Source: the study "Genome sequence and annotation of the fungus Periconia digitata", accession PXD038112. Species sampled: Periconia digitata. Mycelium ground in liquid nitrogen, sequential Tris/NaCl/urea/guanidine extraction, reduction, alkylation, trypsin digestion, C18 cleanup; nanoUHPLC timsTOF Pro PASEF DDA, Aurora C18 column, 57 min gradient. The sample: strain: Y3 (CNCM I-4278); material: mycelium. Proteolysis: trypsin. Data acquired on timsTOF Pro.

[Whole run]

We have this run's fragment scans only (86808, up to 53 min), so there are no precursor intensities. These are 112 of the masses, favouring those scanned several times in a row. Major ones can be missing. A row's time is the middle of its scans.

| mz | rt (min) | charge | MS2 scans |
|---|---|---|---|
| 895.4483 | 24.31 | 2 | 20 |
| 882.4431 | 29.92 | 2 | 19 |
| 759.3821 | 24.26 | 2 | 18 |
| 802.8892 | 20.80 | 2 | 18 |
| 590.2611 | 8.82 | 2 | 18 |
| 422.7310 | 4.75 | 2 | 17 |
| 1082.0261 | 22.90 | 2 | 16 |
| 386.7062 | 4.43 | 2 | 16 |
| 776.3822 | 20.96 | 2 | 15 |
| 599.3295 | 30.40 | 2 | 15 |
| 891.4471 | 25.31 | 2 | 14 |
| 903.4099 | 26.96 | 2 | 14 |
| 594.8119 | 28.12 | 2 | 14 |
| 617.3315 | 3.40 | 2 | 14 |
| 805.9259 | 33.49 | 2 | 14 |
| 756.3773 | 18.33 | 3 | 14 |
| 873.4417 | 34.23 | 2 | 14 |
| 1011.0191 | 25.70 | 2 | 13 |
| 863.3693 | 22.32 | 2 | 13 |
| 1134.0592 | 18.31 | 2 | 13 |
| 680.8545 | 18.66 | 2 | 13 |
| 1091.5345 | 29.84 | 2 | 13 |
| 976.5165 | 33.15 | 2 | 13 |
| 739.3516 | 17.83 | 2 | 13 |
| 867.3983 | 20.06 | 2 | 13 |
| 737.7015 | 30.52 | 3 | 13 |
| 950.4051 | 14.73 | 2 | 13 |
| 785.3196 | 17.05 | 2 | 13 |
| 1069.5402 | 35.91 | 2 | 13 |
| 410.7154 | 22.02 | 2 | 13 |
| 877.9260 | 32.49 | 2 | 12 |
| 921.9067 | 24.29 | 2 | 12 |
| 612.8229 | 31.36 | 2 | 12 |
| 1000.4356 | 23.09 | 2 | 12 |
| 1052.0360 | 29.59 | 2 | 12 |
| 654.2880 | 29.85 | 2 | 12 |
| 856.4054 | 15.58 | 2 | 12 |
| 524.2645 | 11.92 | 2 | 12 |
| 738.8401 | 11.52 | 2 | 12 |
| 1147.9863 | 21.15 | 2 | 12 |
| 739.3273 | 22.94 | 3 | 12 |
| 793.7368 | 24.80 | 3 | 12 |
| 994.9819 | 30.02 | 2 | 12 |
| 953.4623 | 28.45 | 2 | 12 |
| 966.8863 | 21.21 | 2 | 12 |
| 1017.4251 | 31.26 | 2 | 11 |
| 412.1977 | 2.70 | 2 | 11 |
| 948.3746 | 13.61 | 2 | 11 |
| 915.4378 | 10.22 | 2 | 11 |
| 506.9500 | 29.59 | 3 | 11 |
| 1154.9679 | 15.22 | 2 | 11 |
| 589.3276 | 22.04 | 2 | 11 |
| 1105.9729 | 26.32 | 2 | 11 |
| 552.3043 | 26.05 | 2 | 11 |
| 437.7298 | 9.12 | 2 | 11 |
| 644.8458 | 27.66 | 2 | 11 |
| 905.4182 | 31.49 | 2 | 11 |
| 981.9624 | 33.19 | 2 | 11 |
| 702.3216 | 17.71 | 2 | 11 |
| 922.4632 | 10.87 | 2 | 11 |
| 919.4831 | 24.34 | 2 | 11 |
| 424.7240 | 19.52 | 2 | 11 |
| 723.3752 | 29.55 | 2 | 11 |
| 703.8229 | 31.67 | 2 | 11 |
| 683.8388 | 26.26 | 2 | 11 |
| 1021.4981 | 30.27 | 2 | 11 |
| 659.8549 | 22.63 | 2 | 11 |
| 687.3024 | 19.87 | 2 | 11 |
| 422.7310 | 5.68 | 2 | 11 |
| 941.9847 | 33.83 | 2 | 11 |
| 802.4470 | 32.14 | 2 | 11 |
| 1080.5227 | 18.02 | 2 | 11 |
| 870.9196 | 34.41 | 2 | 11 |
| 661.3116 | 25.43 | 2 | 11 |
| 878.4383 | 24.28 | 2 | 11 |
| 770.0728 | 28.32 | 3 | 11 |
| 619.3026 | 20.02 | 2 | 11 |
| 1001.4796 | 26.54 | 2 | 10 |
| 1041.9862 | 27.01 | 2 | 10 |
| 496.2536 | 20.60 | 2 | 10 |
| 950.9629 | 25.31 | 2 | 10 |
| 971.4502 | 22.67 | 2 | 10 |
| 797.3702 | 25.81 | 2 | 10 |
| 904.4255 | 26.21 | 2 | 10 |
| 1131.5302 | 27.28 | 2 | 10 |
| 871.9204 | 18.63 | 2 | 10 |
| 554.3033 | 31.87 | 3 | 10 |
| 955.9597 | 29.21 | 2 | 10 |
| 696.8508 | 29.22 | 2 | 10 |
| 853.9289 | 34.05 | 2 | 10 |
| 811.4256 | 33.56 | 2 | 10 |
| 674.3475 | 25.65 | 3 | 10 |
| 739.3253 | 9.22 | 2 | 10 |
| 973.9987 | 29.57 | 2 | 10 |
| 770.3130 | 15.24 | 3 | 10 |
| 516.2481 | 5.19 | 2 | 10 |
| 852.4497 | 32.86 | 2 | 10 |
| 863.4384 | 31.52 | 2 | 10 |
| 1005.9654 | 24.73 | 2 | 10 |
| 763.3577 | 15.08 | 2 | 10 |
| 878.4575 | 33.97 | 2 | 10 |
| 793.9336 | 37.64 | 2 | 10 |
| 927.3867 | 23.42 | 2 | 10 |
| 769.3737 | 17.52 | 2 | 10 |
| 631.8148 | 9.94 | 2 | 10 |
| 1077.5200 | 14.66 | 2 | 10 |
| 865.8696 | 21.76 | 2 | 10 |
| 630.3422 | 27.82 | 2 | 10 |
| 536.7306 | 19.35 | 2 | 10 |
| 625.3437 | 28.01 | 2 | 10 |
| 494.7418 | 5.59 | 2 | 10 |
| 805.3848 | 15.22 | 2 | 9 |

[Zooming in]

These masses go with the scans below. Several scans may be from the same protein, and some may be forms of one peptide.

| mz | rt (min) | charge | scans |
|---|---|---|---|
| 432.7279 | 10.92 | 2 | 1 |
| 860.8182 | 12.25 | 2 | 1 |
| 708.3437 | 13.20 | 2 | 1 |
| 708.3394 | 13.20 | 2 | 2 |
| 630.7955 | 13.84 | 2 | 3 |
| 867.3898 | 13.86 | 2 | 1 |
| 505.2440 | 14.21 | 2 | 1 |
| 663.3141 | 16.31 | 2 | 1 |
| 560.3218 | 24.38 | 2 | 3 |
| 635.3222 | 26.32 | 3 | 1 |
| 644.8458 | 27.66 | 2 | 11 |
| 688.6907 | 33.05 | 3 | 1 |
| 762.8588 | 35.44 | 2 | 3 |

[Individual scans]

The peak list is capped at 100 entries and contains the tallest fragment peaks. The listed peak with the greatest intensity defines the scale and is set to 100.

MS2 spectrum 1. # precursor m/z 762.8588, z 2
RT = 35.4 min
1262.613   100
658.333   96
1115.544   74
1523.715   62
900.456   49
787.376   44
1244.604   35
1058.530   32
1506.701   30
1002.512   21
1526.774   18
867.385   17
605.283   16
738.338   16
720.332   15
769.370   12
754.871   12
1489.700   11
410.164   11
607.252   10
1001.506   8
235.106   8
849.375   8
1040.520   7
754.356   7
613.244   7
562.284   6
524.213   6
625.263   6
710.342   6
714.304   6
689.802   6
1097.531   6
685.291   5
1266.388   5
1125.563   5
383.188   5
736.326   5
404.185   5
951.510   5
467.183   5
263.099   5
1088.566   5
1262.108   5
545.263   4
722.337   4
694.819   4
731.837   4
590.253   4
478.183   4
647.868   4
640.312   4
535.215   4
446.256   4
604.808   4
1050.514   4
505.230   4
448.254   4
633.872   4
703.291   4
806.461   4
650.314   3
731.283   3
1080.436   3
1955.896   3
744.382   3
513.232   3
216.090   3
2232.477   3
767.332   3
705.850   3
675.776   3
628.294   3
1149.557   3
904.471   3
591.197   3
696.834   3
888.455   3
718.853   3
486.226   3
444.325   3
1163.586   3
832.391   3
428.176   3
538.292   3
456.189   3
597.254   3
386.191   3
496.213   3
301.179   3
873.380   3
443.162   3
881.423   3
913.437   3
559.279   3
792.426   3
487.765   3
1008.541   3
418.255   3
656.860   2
Assignments: 1262.613: y12 | 658.333: y6 | 1115.544: y11 | 900.456: y8 | 787.376: y7 | 1244.604: y12-H2O | 1058.530: y10 | 867.385: b8 | 738.338: b7 | 720.332: b7-H2O | 769.370: y7-H2O | 410.164: b3 | 607.252: b6-H2O | 1001.506: y9 | 235.106: a2 | 849.375: b8-H2O | 1040.520: y10-H2O | 524.213: b5 | 625.263: b6 | 710.342: a7 | 1097.531: y11-H2O | 383.188: int. PDGL | 467.183: b4 | 263.099: b2 | 446.256: y4 | 696.834: y13-NH3^2 | 496.213: a5
Peptide candidates:
1. DFFGGTLEPDGLEK	secure
From: Uncharacterized protein (PDIGIT_LOCUS13086, A0A9W4XYL3)

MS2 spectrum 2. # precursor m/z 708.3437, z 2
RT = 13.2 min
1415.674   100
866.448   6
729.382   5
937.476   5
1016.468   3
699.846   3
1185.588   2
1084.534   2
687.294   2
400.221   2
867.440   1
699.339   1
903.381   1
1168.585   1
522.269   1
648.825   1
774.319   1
Assignments: 1415.674: prec | 866.448: y7 | 729.382: y6 | 937.476: y8 | 1016.468: b9 | 699.846: prec-NH3^2 | 1185.588: y10 | 1084.534: y9 | 687.294: b6 | 400.221: y3 | 699.339: prec-H2O^2 | 903.381: b8 | 1168.585: y10-NH3 | 648.825: y11-H2O^2 | 774.319: b7
Peptide candidates:
1. TETFAHSELPQR	secure
From: Uncharacterized protein (PDIGIT_LOCUS13086, A0A9W4XYL3)

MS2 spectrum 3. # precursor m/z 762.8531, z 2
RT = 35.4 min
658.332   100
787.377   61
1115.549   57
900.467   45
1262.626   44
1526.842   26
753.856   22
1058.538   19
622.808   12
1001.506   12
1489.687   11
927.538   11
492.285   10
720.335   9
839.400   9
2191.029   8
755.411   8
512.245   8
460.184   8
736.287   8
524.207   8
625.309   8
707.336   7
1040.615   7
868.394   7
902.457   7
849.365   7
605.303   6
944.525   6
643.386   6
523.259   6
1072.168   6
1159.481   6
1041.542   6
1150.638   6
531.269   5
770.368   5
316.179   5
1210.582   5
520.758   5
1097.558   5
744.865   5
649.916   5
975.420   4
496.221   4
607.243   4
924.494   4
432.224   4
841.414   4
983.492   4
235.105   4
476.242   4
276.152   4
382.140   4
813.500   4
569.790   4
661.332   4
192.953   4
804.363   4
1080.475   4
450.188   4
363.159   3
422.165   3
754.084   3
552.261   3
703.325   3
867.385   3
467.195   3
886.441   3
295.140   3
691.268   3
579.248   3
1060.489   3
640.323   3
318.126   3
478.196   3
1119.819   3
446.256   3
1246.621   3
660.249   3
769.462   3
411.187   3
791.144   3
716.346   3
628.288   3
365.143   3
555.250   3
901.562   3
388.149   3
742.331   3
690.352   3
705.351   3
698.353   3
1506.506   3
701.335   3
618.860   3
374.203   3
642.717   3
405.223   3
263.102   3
The same precursor as scan 1 and at about the same time. The peaks in common include scan 1's y4, y6, y7, y8, y9, y10, y11 and y12.
Assignments: 658.332: y6 | 787.377: y7 | 1115.549: y11 | 900.467: y8 | 1262.626: y12 | 753.856: prec-H2O^2 | 1058.538: y10 | 622.808: y12-H2O^2 | 1001.506: y9 | 720.335: b7-H2O | 524.207: b5 | 849.365: b8-H2O | 770.368: y7-NH3 | 520.758: y10-H2O^2 | 1097.558: y11-H2O | 607.243: b6-H2O | 983.492: y9-H2O | 235.105: a2 | 276.152: y2 | 867.385: b8 | 467.195: b4 | 295.140: int. FF | 640.323: y6-H2O | 446.256: y4 | 705.351: y13^2 | 263.102: b2
Peptide candidates:
1. DFFGGTLEPDGLEK	secure
From: Uncharacterized protein (PDIGIT_LOCUS13086, A0A9W4XYL3)

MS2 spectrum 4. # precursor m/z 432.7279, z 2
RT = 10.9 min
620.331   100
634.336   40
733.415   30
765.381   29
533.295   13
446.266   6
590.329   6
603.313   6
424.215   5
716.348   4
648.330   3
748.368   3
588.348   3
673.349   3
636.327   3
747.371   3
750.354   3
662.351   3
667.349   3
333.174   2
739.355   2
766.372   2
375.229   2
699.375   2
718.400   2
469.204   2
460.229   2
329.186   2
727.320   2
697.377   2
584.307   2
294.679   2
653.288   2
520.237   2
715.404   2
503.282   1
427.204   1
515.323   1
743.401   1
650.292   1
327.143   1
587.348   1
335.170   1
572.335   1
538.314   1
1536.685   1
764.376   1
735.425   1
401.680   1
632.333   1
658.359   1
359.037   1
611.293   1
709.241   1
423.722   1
Assignments: 620.331: y6 | 733.415: y7 | 533.295: y5 | 446.266: y4 | 603.313: y6-NH3 | 424.215: prec-NH3^2 | 375.229: y3 | 715.404: y7-H2O | 423.722: prec-H2O^2
Peptide candidates:
1. MLSSATVR	probable
From: Uncharacterized protein (PDIGIT_LOCUS13086, A0A9W4XYL3)

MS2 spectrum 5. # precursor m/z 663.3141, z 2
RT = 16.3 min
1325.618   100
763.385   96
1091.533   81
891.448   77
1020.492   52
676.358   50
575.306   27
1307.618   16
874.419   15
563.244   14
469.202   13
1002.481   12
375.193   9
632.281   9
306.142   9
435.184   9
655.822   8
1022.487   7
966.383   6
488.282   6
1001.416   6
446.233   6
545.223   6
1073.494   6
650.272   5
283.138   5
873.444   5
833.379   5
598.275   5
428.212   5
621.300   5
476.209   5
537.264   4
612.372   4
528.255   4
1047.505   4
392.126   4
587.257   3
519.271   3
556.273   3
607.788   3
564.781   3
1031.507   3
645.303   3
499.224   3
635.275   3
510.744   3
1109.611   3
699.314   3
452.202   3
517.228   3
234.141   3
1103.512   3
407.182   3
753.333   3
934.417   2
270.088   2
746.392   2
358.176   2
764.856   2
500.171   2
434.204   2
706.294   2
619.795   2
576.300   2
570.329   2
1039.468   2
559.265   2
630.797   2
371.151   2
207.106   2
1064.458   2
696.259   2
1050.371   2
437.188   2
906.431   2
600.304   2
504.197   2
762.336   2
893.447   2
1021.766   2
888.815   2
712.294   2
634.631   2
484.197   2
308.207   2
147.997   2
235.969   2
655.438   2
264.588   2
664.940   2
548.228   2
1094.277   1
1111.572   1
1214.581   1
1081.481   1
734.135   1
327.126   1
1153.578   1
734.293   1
Assignments: 1325.618: prec | 763.385: y7 | 1091.533: y10 | 891.448: y8 | 1020.492: y9 | 676.358: y6 | 575.306: y5 | 874.419: y8-NH3 | 563.244: b5 | 1002.481: y9-H2O | 375.193: y3 | 306.142: b3 | 435.184: b4 | 488.282: y4 | 446.233: y8^2 | 545.223: b5-H2O | 1073.494: y10-H2O | 650.272: b6 | 873.444: y8-H2O | 476.209: int. FAEQ | 537.264: y10-H2O^2 | 510.744: y9^2 | 934.417: b9-NH3 | 358.176: y3-NH3 | 619.795: y11^2 | 734.293: b7-NH3
Peptide candidates:
1. SFAEQSTSLEAR	secure
From: Uncharacterized protein (PDIGIT_LOCUS13086, A0A9W4XYL3)

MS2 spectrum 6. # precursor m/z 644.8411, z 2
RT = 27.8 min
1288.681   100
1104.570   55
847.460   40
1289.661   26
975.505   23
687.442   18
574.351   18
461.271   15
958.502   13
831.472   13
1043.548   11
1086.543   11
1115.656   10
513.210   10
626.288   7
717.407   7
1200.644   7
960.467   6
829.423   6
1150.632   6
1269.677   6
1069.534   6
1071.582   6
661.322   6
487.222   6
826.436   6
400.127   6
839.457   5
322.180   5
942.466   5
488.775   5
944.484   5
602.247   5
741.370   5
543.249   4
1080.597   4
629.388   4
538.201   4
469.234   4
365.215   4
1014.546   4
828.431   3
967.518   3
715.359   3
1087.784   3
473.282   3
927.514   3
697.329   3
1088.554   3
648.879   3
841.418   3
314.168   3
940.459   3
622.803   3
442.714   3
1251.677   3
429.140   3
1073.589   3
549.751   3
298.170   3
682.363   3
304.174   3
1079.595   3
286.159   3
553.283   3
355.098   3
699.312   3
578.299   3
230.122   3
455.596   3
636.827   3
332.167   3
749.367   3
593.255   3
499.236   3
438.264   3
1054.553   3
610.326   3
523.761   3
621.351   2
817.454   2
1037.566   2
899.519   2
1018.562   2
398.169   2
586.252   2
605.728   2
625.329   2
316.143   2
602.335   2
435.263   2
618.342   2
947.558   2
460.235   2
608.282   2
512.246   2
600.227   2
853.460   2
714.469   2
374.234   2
Assignments: 1288.681: prec | 1104.570: y10 | 847.460: y8 | 975.505: y9 | 687.442: y7 | 574.351: y6 | 461.271: y5 | 958.502: y9-NH3 | 1086.543: y10-H2O | 1200.644: y11-NH3 | 602.247: b5 | 828.431: b7 | 697.329: b6-H2O | 314.168: b3 | 374.234: y4
Peptide candidates:
1. AIEQC(cam)LLSGVAK	secure
From: Uncharacterized protein (PDIGIT_LOCUS13086, A0A9W4XYL3)

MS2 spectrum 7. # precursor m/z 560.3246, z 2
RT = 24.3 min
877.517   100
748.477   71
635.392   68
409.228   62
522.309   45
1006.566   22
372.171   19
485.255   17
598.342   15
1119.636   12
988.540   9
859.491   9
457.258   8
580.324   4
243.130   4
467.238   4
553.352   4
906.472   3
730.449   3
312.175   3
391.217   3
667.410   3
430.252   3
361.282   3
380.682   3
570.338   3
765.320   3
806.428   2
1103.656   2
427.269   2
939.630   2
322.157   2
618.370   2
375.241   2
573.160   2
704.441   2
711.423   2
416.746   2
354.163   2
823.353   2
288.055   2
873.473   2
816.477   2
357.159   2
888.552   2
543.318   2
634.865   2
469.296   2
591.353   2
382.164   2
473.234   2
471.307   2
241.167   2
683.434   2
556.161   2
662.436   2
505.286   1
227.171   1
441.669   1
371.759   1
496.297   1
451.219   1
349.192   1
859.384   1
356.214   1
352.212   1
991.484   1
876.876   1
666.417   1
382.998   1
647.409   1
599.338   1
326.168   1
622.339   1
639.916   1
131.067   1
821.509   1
Assignments: 877.517: y7 | 748.477: y6 | 635.392: y5 | 409.228: y3 | 522.309: y4 | 1006.566: y8 | 372.171: b3 | 485.255: b4 | 598.342: b5 | 1119.636: prec | 988.540: y8-H2O | 457.258: a4 | 580.324: b5-H2O | 243.130: b2 | 312.175: y2 | 391.217: y3-H2O | 430.252: y7-H2O^2 | 618.370: y5-NH3 | 711.423: b6 | 354.163: b3-H2O | 469.296: int. ELLI | 505.286: y4-NH3 | 227.171: int. LL | 356.214: int. ELL
Peptide candidates:
1. LEELLIPHR	secure
From: Uncharacterized protein (PDIGIT_LOCUS13086, A0A9W4XYL3)

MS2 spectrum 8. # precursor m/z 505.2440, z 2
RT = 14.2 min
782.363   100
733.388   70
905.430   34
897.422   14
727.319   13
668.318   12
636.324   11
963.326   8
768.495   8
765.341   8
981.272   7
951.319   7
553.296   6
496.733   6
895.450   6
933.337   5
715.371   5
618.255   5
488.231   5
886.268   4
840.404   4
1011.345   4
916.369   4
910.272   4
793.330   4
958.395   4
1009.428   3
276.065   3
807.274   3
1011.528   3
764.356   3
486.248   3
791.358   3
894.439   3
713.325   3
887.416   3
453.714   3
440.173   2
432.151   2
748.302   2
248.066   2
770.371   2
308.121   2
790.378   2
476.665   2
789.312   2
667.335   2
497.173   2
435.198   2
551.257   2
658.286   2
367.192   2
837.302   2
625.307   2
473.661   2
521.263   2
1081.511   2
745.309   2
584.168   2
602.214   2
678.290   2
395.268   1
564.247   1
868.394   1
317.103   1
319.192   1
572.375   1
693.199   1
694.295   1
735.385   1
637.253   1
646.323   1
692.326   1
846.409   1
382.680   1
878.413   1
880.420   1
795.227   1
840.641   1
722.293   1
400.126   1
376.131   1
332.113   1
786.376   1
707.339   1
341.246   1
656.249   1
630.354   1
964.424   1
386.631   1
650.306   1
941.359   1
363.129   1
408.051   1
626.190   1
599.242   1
Assignments: 782.363: y7 | 668.318: y6 | 765.341: y7-NH3 | 553.296: y5 | 496.733: prec-NH3^2 | 895.450: y8 | 764.356: y7-H2O | 440.173: b4-NH3 | 745.309: b7-NH3 | 319.192: y3 | 382.680: y7-H2O^2 | 878.413: y8-NH3 | 650.306: y6-H2O
Peptide candidates:
1. NLNDSFATK	probable
From: Uncharacterized protein (PDIGIT_LOCUS13086, A0A9W4XYL3)

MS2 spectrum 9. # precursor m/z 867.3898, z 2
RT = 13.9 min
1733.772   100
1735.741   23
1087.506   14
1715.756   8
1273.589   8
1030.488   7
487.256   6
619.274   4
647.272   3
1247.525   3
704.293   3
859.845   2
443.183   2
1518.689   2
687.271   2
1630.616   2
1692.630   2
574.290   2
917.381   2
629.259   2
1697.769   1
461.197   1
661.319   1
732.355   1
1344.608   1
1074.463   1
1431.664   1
Assignments: 1733.772: prec | 1087.506: y12 | 1273.589: y13 | 1030.488: y11 | 487.256: y5 | 647.272: b6 | 1247.525: b13 | 704.293: b7 | 443.183: b5-H2O | 1518.689: y16 | 687.271: b7-NH3 | 574.290: y6 | 629.259: b6-H2O | 461.197: b5 | 661.319: y7 | 732.355: y8 | 1344.608: y14 | 1431.664: y15
Peptide candidates:
1. NTSSAWGPSNASSPGTGR	secure
From: Uncharacterized protein (PDIGIT_LOCUS13086, A0A9W4XYL3)

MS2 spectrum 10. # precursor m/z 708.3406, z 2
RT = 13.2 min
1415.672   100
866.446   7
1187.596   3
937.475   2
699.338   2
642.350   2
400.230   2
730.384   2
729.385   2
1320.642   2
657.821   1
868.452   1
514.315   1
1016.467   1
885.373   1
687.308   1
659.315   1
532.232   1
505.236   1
Same precursor as scan 2 and at about the same time. The peaks in common include that scan's b6, b9, y3, y6, y7 and y8.
Assignments: 866.446: y7 | 937.475: y8 | 699.338: prec-H2O^2 | 642.350: y5 | 400.230: y3 | 729.385: y6 | 657.821: y11^2 | 1016.467: b9 | 885.373: b8-H2O | 687.308: b6 | 659.315: a6 | 532.232: b5-H2O
Peptide candidates:
1. TETFAHSELPQR	secure
From: Uncharacterized protein (PDIGIT_LOCUS13086, A0A9W4XYL3)

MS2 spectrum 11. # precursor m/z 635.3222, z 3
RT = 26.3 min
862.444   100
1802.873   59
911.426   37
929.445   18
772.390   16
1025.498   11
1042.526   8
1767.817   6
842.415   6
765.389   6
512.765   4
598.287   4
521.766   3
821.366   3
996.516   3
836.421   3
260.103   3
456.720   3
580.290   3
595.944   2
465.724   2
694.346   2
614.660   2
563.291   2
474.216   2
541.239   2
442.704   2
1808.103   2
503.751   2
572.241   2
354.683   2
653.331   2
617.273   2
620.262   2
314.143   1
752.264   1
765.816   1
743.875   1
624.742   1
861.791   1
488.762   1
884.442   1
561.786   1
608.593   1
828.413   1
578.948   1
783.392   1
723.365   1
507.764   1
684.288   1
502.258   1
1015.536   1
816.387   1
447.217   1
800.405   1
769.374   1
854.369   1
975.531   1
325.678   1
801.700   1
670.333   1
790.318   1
Assignments: 862.444: y8 | 911.426: b9-H2O | 929.445: b9 | 1025.498: b10-NH3 | 1042.526: b10 | 842.415: b8 | 765.389: y7 | 512.765: b10-H2O^2 | 598.287: b6 | 521.766: b10^2 | 456.720: b9-NH3^2 | 580.290: b6-H2O | 563.291: y5 | 617.273: int. PTTDTT | 561.786: b11-NH3^2 | 975.531: y9
Peptide candidates:
1. ARPTDGPFSIPTTDTTVK	probable
From: Uncharacterized protein (PDIGIT_LOCUS13086, A0A9W4XYL3)

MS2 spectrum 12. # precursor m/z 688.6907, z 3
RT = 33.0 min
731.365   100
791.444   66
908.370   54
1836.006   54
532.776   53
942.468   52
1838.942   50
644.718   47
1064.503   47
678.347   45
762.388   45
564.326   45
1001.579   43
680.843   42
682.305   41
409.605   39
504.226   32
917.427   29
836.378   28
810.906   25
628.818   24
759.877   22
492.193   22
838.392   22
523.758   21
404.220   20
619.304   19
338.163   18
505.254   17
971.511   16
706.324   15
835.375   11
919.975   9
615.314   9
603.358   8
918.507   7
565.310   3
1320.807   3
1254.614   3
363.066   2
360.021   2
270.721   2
Assignments: no assignments
Peptide candidates: unassigned

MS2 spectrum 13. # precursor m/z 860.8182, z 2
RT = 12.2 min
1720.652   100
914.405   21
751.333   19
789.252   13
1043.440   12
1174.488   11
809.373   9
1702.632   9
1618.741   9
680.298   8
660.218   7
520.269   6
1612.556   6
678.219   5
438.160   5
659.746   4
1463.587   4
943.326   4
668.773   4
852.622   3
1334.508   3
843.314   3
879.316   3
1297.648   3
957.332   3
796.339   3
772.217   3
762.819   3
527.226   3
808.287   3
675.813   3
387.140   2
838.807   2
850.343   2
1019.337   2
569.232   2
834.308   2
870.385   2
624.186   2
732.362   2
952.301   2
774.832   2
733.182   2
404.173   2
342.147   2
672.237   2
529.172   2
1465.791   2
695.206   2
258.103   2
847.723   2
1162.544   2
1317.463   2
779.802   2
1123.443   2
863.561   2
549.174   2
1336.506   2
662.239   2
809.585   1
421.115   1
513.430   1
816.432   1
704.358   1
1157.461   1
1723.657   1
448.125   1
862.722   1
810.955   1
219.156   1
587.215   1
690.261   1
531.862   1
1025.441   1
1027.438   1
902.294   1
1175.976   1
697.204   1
Assignments: 1720.652: prec | 914.405: y8 | 751.333: y7 | 789.252: b6-H2O | 1043.440: y9 | 1174.488: y10 | 680.298: y6 | 520.269: y5 | 678.219: b5 | 1334.508: y11 | 952.301: b7-H2O | 529.172: b4-H2O | 258.103: b2 | 549.174: int. QEC(cam)M | 421.115: int. EC(cam)M | 1157.461: y10-NH3 | 1025.441: y9-H2O
Peptide candidates:
1. EQEC(cam)MEYAC(cam)SNTAK	secure
From: Uncharacterized protein (PDIGIT_LOCUS13086, A0A9W4XYL3)

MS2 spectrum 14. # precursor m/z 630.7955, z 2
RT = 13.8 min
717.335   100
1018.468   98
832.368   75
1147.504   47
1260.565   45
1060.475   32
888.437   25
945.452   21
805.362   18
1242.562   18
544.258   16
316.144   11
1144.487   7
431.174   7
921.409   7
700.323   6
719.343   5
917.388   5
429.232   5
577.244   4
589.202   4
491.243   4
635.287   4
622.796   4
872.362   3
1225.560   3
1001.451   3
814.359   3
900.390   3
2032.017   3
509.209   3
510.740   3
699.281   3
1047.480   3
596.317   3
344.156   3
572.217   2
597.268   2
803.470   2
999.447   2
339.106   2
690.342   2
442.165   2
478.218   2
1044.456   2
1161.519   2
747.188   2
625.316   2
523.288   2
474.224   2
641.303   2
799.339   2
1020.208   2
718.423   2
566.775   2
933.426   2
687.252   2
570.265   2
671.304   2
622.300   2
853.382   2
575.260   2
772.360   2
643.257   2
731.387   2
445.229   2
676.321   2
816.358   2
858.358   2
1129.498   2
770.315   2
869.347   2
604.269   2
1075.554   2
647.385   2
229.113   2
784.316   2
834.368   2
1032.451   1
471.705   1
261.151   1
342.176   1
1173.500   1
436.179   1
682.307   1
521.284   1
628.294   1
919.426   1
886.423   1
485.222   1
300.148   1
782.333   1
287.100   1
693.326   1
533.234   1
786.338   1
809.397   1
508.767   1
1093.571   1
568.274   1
Assignments: 717.335: y6 | 832.368: y7 | 1147.504: y10 | 1060.475: y9 | 945.452: y8 | 544.258: b5 | 316.144: b3 | 431.174: int. SDID | 700.323: y6-NH3 | 429.232: b4 | 491.243: y4 | 814.359: y7-H2O | 474.224: y4-NH3 | 641.303: b6 | 853.382: b8-H2O | 1129.498: y10-H2O | 261.151: y2
Peptide candidates:
1. ISDIDPETENK	secure
From: Uncharacterized protein (PDIGIT_LOCUS13086, A0A9W4XYL3)

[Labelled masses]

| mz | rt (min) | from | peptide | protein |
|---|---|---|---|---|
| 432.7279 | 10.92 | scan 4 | MLSSATVR | Uncharacterized protein (A0A9W4XYL3) |
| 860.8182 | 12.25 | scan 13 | EQEC(cam)MEYAC(cam)SNTAK | Uncharacterized protein (A0A9W4XYL3) |
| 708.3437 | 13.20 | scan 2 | TETFAHSELPQR | Uncharacterized protein (A0A9W4XYL3) |
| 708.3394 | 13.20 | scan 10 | TETFAHSELPQR | Uncharacterized protein (A0A9W4XYL3) |
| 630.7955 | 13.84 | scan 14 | ISDIDPETENK | Uncharacterized protein (A0A9W4XYL3) |
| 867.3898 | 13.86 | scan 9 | NTSSAWGPSNASSPGTGR | Uncharacterized protein (A0A9W4XYL3) |
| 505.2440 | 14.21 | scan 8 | NLNDSFATK | Uncharacterized protein (A0A9W4XYL3) |
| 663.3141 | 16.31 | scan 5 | SFAEQSTSLEAR | Uncharacterized protein (A0A9W4XYL3) |
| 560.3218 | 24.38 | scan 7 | LEELLIPHR | Uncharacterized protein (A0A9W4XYL3) |
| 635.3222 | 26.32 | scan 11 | ARPTDGPFSIPTTDTTVK | Uncharacterized protein (A0A9W4XYL3) |
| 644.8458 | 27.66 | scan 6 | AIEQC(cam)LLSGVAK | Uncharacterized protein (A0A9W4XYL3) |
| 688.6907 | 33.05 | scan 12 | unknown | - |
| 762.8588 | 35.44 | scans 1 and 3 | DFFGGTLEPDGLEK | Uncharacterized protein (A0A9W4XYL3) |

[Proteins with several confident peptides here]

- Scans 1, 2, 3, 4, 5, 6, 7, 8, 9, 10, 11, 13 and 14: 11 peptides of Uncharacterized protein (PDIGIT_LOCUS13086, A0A9W4XYL3). These scans cover residues 248-261, 273-284, 386-399, 407-415, 540-548, 599-609, 638-657, 735-752, 769-780 and 800-817 of its 949 residues.